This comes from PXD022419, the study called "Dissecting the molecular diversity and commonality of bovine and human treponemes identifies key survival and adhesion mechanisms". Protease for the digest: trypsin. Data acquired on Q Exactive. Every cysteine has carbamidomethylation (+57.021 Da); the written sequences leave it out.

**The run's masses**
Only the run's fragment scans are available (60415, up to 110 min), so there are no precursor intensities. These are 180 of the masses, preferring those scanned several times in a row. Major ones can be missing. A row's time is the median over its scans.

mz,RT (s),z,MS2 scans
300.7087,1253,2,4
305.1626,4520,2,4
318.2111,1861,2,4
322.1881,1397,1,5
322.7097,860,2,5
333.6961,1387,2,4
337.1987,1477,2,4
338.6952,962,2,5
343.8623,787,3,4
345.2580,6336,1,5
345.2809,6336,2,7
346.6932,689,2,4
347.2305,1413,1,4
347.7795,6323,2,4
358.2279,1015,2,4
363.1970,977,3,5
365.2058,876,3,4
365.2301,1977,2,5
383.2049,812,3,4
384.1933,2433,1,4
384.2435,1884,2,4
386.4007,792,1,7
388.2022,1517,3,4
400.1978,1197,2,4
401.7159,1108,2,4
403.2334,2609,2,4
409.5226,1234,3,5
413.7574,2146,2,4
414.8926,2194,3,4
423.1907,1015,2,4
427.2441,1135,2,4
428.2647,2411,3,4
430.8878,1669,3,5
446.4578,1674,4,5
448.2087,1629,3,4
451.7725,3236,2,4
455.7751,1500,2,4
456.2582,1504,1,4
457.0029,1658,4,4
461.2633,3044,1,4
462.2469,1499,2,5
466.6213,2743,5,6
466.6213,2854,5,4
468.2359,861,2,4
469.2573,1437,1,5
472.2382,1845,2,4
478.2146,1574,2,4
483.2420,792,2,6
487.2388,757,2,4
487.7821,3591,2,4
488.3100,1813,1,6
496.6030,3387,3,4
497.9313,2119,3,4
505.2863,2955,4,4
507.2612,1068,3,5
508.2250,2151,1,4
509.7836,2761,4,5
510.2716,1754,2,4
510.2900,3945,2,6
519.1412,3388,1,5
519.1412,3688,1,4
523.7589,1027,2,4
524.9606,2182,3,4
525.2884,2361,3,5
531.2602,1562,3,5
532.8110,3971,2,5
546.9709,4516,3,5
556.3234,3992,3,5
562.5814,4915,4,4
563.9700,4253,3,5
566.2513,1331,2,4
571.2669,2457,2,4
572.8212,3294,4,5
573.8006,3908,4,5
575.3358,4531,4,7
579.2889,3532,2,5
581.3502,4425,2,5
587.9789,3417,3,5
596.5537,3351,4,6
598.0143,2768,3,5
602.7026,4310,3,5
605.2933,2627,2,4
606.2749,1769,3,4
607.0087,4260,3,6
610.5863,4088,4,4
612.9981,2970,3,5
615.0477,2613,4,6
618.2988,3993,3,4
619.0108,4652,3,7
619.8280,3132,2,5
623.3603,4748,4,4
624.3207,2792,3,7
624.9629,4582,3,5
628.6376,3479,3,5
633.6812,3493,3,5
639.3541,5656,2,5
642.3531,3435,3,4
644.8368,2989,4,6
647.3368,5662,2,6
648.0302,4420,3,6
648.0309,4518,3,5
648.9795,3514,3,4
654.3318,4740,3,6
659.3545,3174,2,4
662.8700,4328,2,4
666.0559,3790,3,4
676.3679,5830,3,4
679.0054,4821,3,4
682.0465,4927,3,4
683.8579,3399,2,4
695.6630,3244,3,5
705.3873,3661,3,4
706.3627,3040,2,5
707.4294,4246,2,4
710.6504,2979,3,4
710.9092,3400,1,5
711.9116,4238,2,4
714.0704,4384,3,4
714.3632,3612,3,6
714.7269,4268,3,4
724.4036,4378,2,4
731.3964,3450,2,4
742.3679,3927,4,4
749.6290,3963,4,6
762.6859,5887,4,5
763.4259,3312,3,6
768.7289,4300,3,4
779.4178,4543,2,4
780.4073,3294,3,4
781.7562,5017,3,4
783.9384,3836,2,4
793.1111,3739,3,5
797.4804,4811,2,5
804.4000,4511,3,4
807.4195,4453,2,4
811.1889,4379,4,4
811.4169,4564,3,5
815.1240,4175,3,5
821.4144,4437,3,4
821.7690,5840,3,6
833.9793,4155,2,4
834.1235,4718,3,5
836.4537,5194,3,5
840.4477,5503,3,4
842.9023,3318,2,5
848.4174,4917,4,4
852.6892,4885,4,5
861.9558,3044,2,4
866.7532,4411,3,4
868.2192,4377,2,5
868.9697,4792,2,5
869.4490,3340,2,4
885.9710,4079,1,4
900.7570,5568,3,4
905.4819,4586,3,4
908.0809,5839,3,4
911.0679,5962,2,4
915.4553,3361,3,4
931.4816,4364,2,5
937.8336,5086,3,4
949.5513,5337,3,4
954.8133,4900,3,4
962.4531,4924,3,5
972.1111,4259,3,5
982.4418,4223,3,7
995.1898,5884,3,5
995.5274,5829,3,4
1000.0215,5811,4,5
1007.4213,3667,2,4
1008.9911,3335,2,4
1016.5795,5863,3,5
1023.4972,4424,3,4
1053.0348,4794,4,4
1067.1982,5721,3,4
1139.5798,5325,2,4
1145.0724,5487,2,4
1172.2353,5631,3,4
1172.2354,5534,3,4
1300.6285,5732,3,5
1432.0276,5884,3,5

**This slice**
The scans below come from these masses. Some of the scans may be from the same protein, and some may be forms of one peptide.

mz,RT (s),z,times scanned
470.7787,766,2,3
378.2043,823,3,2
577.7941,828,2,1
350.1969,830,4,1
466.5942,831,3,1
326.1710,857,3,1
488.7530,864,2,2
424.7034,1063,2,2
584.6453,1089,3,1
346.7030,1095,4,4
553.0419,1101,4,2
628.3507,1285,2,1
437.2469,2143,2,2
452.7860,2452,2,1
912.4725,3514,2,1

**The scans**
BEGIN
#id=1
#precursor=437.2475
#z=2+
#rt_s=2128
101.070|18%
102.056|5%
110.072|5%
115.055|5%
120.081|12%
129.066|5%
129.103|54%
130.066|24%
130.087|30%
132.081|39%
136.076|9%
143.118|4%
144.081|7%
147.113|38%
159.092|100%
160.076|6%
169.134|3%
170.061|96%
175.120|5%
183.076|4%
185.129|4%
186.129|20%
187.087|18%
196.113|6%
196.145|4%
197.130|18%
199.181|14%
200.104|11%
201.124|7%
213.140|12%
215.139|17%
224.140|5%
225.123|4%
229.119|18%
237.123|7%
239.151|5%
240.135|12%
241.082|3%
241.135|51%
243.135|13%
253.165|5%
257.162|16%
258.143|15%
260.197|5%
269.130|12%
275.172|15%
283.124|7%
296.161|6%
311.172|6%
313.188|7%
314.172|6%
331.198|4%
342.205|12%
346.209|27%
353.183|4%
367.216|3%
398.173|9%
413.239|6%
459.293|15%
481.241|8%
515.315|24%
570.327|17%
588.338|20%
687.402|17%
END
Marked peaks:
imm. Q 101.070
imm. E 102.056
y1-H2O 129.103
y1-NH3 130.087
y1 147.113
imm. W 159.092
y2-H2O 257.162
y2-NH3 258.143
y2 275.172
internal ELA-H2O 296.161
internal LAQ 313.188
internal ELA 314.172
internal VEL 342.205
y3 346.209
internal VELA 413.239
y4 459.293
y5-H2O 570.327
y5 588.338
y6 687.402
Call: WVELAQK
Conf.: almost certain
From: PrrA (A0A191VM84, Treponema phagedenis)

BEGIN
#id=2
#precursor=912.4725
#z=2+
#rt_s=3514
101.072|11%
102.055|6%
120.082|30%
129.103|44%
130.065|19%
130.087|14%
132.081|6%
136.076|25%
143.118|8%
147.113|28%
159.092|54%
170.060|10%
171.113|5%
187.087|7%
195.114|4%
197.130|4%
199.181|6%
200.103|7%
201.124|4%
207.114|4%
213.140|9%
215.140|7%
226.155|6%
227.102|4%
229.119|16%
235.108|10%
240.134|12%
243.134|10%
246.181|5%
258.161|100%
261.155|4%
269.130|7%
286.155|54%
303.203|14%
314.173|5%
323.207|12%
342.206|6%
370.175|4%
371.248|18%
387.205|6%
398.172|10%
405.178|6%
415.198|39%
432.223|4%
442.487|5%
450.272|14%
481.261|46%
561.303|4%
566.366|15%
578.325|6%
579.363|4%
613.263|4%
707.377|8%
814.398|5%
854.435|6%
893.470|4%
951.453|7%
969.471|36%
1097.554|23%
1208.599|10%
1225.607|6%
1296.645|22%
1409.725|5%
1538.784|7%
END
Compared with scan 1, the neutral mass is about 950.45 Da heavier. Shared peaks include that scan's y1. Shifted by that mass: scan 1's y2 to 1225.607 (y10 here), y3 to 1296.645 (y11 here), y4 to 1409.725 (y12 here), y5 to 1538.784 (y13 here).
Marked peaks:
imm. Q 101.072
imm. E 102.055
imm. F 120.082
y1-H2O 129.103
y1-NH3 130.087
y1 147.113
imm. W 159.092
internal AQ 200.103
internal VE-CO 201.124
internal EL-CO 215.140
internal VE 229.119
internal EL 243.134
y2 246.181
a2 258.161
b2 286.155
y3 303.203
internal ELA 314.173
a3 387.205
internal FEQ 405.178
b3 415.198
internal QFGV 432.223
y4 450.272
y5-NH3 561.303
y5 578.325
y6 707.377
y7 854.435
y8-H2O 951.453
y8 969.471
y9 1097.554
y10-NH3 1208.599
y10 1225.607
y11 1296.645
y12 1409.725
y13 1538.784
Call: WVELAQKDFEQFGVK
Conf.: almost certain
From: PrrA (A0A191VM84, Treponema phagedenis)

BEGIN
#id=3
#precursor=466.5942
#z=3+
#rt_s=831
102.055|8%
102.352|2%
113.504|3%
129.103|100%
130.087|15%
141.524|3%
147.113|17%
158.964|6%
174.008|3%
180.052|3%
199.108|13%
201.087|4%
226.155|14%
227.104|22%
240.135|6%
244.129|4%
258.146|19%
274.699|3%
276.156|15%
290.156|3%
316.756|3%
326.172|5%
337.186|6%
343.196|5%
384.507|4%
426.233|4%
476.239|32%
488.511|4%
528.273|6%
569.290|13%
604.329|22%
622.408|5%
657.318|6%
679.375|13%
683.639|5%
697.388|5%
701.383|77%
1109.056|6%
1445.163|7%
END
Marked peaks:
imm. E 102.055
y1-H2O 129.103
y1-NH3 130.087
y1 147.113
internal PE-CO 199.108
internal AE 201.087
b2 226.155
internal PE 227.104
internal KD 244.129
y2-H2O 258.146
y2 276.156
internal PEV 326.172
b3-H2O 337.186
internal VKD 343.196
internal PKAE 426.233
y4 476.239
internal PEVKD 569.290
y5 604.329
b6-H2O 679.375
b6 697.388
y6 701.383
Call: KPEVKDPKAEEK
Conf.: almost certain
From: PrrA (A0A191VM84, Treponema phagedenis)

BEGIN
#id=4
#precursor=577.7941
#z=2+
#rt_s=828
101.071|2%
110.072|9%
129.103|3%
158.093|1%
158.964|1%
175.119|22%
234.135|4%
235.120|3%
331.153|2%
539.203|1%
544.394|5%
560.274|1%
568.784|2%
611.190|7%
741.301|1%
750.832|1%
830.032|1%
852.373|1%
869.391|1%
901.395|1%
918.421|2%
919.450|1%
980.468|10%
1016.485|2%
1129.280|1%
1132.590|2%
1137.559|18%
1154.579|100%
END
Marked peaks:
a2 101.071
y1-NH3 158.093
y1 175.119
y4 544.394
precursor-H2O^2+ 568.784
b6 611.190
b8 852.373
b9 980.468
precursor 1154.579
Call: GASEEDLKKR and a sodium ion in place of a proton (+21.982 Da), position not fixed by the fragments
Conf.: about even
From: PrrA (A0A191VM84, Treponema phagedenis), if the peptide is right

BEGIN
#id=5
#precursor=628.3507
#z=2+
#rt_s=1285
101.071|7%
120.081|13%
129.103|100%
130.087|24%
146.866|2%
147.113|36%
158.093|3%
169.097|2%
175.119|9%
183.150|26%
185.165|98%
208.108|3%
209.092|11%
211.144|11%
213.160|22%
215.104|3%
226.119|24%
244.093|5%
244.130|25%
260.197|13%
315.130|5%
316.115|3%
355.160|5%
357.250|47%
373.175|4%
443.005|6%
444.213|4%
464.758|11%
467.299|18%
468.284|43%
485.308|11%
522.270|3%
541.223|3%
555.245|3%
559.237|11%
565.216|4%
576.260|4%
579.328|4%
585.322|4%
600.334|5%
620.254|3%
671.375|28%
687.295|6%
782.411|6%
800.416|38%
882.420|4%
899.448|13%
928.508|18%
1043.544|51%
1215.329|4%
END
Marked peaks:
imm. Q 101.071
y1-H2O 129.103
y1-NH3 130.087
y1 147.113
internal PI-CO 183.150
a2 185.165
internal PI 211.144
b2 213.160
internal VD 215.104
internal QP 226.119
internal DQ 244.093
internal DK 244.130
y2 260.197
internal ADQ 315.130
internal EAD 316.115
internal DKE-H2O 355.160
y3 357.250
internal DKE 373.175
internal DKEA 444.213
y8^2+ 464.758
y4-H2O 467.299
y4-NH3 468.284
y4 485.308
y9^2+ 522.270
b5 585.322
y5 600.334
y6 671.375
y7-H2O 782.411
y7 800.416
b8-NH3 882.420
b8 899.448
y8 928.508
y9 1043.544
Call: IVDKEADQPIK
Conf.: almost certain
From: PrrA (A0A191VM84, Treponema phagedenis)

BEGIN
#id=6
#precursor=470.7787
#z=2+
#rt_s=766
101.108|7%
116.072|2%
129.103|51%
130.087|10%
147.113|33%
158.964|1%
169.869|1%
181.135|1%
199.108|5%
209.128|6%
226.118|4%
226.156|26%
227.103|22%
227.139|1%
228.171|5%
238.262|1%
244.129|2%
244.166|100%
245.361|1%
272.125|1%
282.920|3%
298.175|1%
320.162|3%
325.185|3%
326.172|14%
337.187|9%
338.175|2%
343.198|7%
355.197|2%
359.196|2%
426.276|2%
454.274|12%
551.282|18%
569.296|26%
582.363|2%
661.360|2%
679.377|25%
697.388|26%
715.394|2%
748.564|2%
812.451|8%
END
Against scan 3, this peptide measures about 457.22 Da lighter. Shared peaks include that scan's b2, b6 and y1. Moved by the same mass: that scan's y6 to 244.166 (y2 here).
Marked peaks:
a1 101.108
y1-H2O 129.103
y1-NH3 130.087
y1 147.113
internal PE-CO 199.108
b2-NH3 209.128
b2 226.156
internal PE 227.103
y2-NH3 227.139
internal VK 228.171
internal KD 244.129
y2 244.166
internal PEV 326.172
b3-H2O 337.187
b3-NH3 338.175
internal VKD 343.198
b3 355.197
y3 359.196
internal PEVKD 569.296
b5 582.363
b6-H2O 679.377
b6 697.388
y6 715.394
y7 812.451
Call: KPEVKDPK
Conf.: almost certain
From: PrrA (A0A191VM84, Treponema phagedenis)

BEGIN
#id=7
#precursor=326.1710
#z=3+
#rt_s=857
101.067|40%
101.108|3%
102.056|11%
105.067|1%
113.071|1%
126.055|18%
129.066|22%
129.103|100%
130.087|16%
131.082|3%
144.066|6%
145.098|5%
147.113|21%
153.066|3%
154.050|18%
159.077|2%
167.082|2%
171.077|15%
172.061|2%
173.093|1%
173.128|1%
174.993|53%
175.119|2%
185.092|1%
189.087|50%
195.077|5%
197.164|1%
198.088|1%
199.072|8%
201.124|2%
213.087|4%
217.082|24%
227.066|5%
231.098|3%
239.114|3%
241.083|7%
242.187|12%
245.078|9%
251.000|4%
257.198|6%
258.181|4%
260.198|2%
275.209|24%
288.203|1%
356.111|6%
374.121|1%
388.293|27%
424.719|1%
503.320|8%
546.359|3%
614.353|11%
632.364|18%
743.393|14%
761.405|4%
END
Marked peaks:
imm. K 101.108
imm. E 102.056
b2 129.066
y1-H2O 129.103
y1-NH3 130.087
y1 147.113
b3-H2O 198.088
y2-H2O 257.198
y2-NH3 258.181
y2 275.209
internal EED-H2O 356.111
internal EED 374.121
y3 388.293
y7^2+ 424.719
y4 503.320
y5-H2O 614.353
y5 632.364
y6-H2O 743.393
y6 761.405
Call: GASEEDLKK
Conf.: almost certain
From: PrrA (A0A191VM84, Treponema phagedenis)

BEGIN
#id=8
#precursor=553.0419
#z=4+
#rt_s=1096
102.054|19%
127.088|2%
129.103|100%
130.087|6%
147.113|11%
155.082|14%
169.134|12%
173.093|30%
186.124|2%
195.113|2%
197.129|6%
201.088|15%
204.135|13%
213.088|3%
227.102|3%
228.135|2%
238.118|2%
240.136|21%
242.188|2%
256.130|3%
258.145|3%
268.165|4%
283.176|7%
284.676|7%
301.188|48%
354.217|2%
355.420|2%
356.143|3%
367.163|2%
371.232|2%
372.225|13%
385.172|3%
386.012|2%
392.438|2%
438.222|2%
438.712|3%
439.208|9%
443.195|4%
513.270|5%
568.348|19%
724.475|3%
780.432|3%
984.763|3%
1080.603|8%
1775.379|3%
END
Marked peaks:
imm. E 102.054
y1-H2O 129.103
y1-NH3 130.087
y1 147.113
a2 173.093
y2-H2O 186.124
b2 201.088
y2 204.135
internal PGT-H2O 238.118
internal PGT 256.130
internal PVA 268.165
y3-H2O 283.176
y6^2+ 284.676
y3 301.188
y4-H2O 354.217
y4 372.225
internal PGTE 385.172
internal PGTEK 513.270
y6 568.348
y11 1080.603
Call: AEEKKPEETSPGTEKPVAPGK
Conf.: highly likely
From: PrrA (A0A191VM84, Treponema phagedenis)

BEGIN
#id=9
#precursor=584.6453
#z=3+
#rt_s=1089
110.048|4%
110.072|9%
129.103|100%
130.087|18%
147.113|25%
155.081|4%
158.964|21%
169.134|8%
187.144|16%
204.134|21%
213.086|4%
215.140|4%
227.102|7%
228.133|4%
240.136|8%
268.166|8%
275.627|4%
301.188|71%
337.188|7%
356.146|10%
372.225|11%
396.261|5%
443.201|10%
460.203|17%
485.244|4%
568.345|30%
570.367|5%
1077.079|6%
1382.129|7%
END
Against scan 8, this peptide measures about 457.22 Da lighter. The peaks in common include scan 8's y1, y2, y3, y4 and y6.
Marked peaks:
y1-H2O 129.103
y1-NH3 130.087
y1 147.113
internal PG 155.081
y2 204.134
internal PE 227.102
internal PVA 268.166
y3 301.188
b3-H2O 337.188
internal PEE 356.146
y4 372.225
internal KPVA 396.261
y6 568.345
Call: KPEETSPGTEKPVAPGK
Conf.: highly likely
From: PrrA (A0A191VM84, Treponema phagedenis)

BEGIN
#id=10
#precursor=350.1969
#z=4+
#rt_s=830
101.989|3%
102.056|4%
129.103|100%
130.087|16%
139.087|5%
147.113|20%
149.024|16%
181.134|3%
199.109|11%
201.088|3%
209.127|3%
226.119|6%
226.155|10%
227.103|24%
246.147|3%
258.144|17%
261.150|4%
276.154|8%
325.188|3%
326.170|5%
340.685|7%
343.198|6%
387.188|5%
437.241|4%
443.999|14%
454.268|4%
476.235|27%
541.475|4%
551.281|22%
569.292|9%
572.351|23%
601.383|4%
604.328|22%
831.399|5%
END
The same neutral mass as scan 3, in a different charge state and at about the same time. Recurring here: that scan's b2, y1, y2, y4 and y5.
Marked peaks:
imm. E 102.056
y1-H2O 129.103
y1-NH3 130.087
y1 147.113
b2-NH3 209.127
b2 226.155
y2-H2O 258.144
y2 276.154
internal PEV 326.170
b6-NH3^2+ 340.685
internal VKD 343.198
y3-H2O 387.188
b4-NH3 437.241
b4 454.268
y4 476.235
internal PEVKD 569.292
y5 604.328
Call: KPEVKDPKAEEK
Conf.: almost certain
From: PrrA (A0A191VM84, Treponema phagedenis)

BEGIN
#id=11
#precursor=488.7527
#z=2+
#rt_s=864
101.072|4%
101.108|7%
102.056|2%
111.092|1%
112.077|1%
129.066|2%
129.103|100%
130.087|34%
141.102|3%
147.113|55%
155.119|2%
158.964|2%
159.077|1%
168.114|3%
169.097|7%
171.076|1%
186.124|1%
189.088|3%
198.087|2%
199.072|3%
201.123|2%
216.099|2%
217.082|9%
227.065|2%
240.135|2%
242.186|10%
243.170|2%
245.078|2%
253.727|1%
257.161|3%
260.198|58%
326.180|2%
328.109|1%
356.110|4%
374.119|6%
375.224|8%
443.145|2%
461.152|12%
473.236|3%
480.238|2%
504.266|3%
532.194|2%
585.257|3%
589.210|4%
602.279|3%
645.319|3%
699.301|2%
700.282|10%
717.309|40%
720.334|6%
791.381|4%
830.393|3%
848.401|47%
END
Marked peaks:
internal GA-CO 101.072
a1 101.108
imm. E 102.056
internal GA 129.066
y1-H2O 129.103
y1-NH3 130.087
y1 147.113
internal AS 159.077
b2-H2O 168.114
b2-NH3 169.097
b2 186.124
internal SE-CO 189.088
internal GAS-H2O 198.087
internal SE-H2O 199.072
internal GAS 216.099
internal SE 217.082
internal ED-H2O 227.065
b3-NH3 240.135
y2-H2O 242.186
y2-NH3 243.170
internal ED 245.078
b3 257.161
y2 260.198
b4-H2O 326.180
internal EED-H2O 356.110
internal EED 374.119
y3 375.224
internal SEED 461.152
b5 473.236
precursor-NH3^2+ 480.238
y4 504.266
b6-NH3 585.257
b6 602.279
b7-H2O 699.301
b7-NH3 700.282
b7 717.309
y7 791.381
b8 830.393
y8 848.401
Call: KGASEEDLK
Conf.: almost certain
From: PrrA (A0A191VM84, Treponema phagedenis)

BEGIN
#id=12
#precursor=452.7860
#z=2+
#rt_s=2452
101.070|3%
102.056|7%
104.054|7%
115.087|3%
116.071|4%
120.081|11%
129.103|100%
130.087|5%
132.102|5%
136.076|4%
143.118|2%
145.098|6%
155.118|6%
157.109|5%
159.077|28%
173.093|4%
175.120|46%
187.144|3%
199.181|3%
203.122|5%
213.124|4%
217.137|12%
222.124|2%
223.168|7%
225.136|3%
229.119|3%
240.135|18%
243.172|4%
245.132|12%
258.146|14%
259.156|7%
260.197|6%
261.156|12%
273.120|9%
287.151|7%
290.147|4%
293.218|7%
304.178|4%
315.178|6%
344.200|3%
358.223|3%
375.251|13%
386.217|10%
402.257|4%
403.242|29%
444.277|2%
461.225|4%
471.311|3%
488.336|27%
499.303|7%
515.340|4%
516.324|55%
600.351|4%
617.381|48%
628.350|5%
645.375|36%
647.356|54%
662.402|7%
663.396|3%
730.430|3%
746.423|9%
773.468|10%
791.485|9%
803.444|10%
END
Marked peaks:
imm. E 102.056
imm. F 120.081
y1 132.102
y2-NH3 243.172
y2 260.197
b2-NH3 287.151
b2 304.178
a3 375.251
b3-NH3 386.217
b3 403.242
precursor-NH3^2+ 444.277
a4 488.336
b4-NH3 499.303
b4 516.324
a5 617.381
b5-NH3 628.350
b5 645.375
b6 773.468
Call: RFVLEKL
Conf.: almost certain
From: PrrA (A0A191VM84, Treponema phagedenis)
Probable co-eluting peptide: TGVMLIDR [z=2] - b2 159.077, y1 175.120, b3 258.146, y2 290.147, y5 647.356, y6 746.423, y7 803.444

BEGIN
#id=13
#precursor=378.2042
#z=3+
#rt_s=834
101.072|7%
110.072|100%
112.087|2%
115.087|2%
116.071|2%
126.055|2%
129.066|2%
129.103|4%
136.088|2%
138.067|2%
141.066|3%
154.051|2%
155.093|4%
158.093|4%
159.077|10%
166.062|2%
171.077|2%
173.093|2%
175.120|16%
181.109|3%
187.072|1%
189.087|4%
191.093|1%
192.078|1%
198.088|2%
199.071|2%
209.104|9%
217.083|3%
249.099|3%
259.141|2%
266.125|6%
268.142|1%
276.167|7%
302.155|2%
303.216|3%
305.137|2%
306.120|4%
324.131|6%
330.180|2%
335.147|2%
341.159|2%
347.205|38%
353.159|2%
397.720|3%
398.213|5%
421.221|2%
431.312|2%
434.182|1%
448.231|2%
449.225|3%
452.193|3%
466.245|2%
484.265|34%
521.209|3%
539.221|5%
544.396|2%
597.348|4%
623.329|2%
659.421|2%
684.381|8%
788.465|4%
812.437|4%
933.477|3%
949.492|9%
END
Relative to scan 7, the neutral mass is about 156.10 Da heavier. The peaks in common include scan 7's b2. Moved by the same mass: that scan's y1 to 303.216 (y2 here), y2 to 431.312 (y3 here), y3 to 544.396 (y4 here), y4 to 659.421 (y5 here), y5 to 788.465 (y6 here).
Marked peaks:
a2 101.072
imm. R-NH3 112.087
b2 129.066
y1-NH3 158.093
y1 175.120
b3-H2O 198.088
y2 303.216
y3 431.312
y4 544.396
y5 659.421
y6 788.465
Call: GASEEDLKKR
Conf.: highly likely
From: PrrA (A0A191VM84, Treponema phagedenis)
Probable co-eluting peptide: DAHQSLHATR [z=3] - b2 187.072, y2 276.167, b3 324.131, y3 347.205, b4 452.193, y4 484.265, b5 539.221, y5 597.348, y6 684.381, y7 812.437

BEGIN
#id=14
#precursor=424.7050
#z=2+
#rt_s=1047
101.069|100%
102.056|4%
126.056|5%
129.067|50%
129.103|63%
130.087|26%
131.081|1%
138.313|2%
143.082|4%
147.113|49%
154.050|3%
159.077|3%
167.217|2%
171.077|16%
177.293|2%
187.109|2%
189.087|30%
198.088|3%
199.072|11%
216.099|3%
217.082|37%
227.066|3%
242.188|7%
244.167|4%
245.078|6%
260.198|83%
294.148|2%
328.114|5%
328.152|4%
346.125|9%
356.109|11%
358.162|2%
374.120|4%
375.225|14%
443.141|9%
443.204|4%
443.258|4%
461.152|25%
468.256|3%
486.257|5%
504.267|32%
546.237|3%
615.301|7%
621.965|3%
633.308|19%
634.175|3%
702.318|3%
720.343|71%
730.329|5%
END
Relative to scan 11, the neutral mass is about 128.10 Da lighter. The peaks in common include that scan's y1, y2, y3 and y4. Shifted by that mass: that scan's b3 to 129.067 (b2 here).
Marked peaks:
a2 101.069
imm. E 102.056
b2 129.067
y1-H2O 129.103
y1-NH3 130.087
internal AS-CO 131.081
y1 147.113
internal AS 159.077
internal SE-CO 189.087
b3-H2O 198.088
internal SE-H2O 199.072
b3 216.099
internal SE 217.082
internal ED-H2O 227.066
y2-H2O 242.188
internal ED 245.078
y2 260.198
internal SEE-H2O 328.114
internal SEE 346.125
internal EED-H2O 356.109
internal EDL 358.162
internal EED 374.120
y3 375.225
internal SEED 461.152
y4-H2O 486.257
y4 504.267
y5-H2O 615.301
y5 633.308
y6 720.343
Call: GASEEDLK
Conf.: almost certain
From: PrrA (A0A191VM84, Treponema phagedenis)

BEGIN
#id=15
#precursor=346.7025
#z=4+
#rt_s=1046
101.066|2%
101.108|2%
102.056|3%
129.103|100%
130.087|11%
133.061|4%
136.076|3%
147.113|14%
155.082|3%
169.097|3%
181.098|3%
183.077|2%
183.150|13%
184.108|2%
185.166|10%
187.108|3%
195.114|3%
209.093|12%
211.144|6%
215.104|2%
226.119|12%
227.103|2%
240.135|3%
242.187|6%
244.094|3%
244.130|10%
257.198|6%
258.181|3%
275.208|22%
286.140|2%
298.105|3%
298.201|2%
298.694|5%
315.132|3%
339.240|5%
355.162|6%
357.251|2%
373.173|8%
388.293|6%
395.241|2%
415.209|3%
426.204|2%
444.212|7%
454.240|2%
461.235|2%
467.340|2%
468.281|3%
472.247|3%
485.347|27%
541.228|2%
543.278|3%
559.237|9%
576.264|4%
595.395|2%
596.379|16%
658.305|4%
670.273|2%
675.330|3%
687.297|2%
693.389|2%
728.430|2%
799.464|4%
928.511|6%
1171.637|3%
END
Relative to scan 5, the neutral mass is about 128.09 Da heavier. Recurring here: that scan's y1. Moved by the same mass: that scan's y2 to 388.293 (y3 here), y3 to 485.347 (y4 here), y5 to 728.430 (y6 here), y6 to 799.464 (y7 here), y7 to 928.511 (y8 here).
Marked peaks:
imm. K 101.108
imm. E 102.056
y1-H2O 129.103
y1-NH3 130.087
y1 147.113
a2 185.166
y2-H2O 257.198
y2-NH3 258.181
y2 275.208
y5-NH3^2+ 298.694
internal ADQ 315.132
internal PIK 339.240
internal DKE-H2O 355.162
internal DKE 373.173
y3 388.293
internal DKEA 444.212
y4 485.347
y5-NH3 596.379
y6 728.430
y7 799.464
y8 928.511
y10 1171.637
Call: IVDKEADQPIKK
Conf.: almost certain
From: PrrA (A0A191VM84, Treponema phagedenis)

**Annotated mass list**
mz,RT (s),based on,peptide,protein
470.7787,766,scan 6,KPEVKDPK,PrrA (A0A191VM84)
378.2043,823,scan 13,GASEEDLKKR,PrrA (A0A191VM84)
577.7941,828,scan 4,"GASEEDLKKR and a sodium ion in place of a proton (+21.982 Da), position not fixed by the fragments (only a guess)","PrrA (A0A191VM84), if the peptide is right"
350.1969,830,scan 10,KPEVKDPKAEEK,PrrA (A0A191VM84)
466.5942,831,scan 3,KPEVKDPKAEEK,PrrA (A0A191VM84)
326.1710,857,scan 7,GASEEDLKK,PrrA (A0A191VM84)
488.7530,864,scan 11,KGASEEDLK,PrrA (A0A191VM84)
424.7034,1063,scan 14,GASEEDLK,PrrA (A0A191VM84)
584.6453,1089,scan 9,KPEETSPGTEKPVAPGK,PrrA (A0A191VM84)
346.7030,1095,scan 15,IVDKEADQPIKK,PrrA (A0A191VM84)
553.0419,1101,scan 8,AEEKKPEETSPGTEKPVAPGK,PrrA (A0A191VM84)
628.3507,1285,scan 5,IVDKEADQPIK,PrrA (A0A191VM84)
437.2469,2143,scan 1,WVELAQK,PrrA (A0A191VM84)
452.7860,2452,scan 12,RFVLEKL,PrrA (A0A191VM84)
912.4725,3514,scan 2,WVELAQKDFEQFGVK,PrrA (A0A191VM84)

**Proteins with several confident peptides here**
- Scans 1, 2, 3, 5, 6, 7, 8, 9, 10, 11, 12, 13, 14 and 15: 13 peptides of PrrA (A0A191VM84, Treponema phagedenis). These scans cover residues 41-52, 61-81, 188-224 and 295-301 of its 301 residues. Scan 4 may belong here too.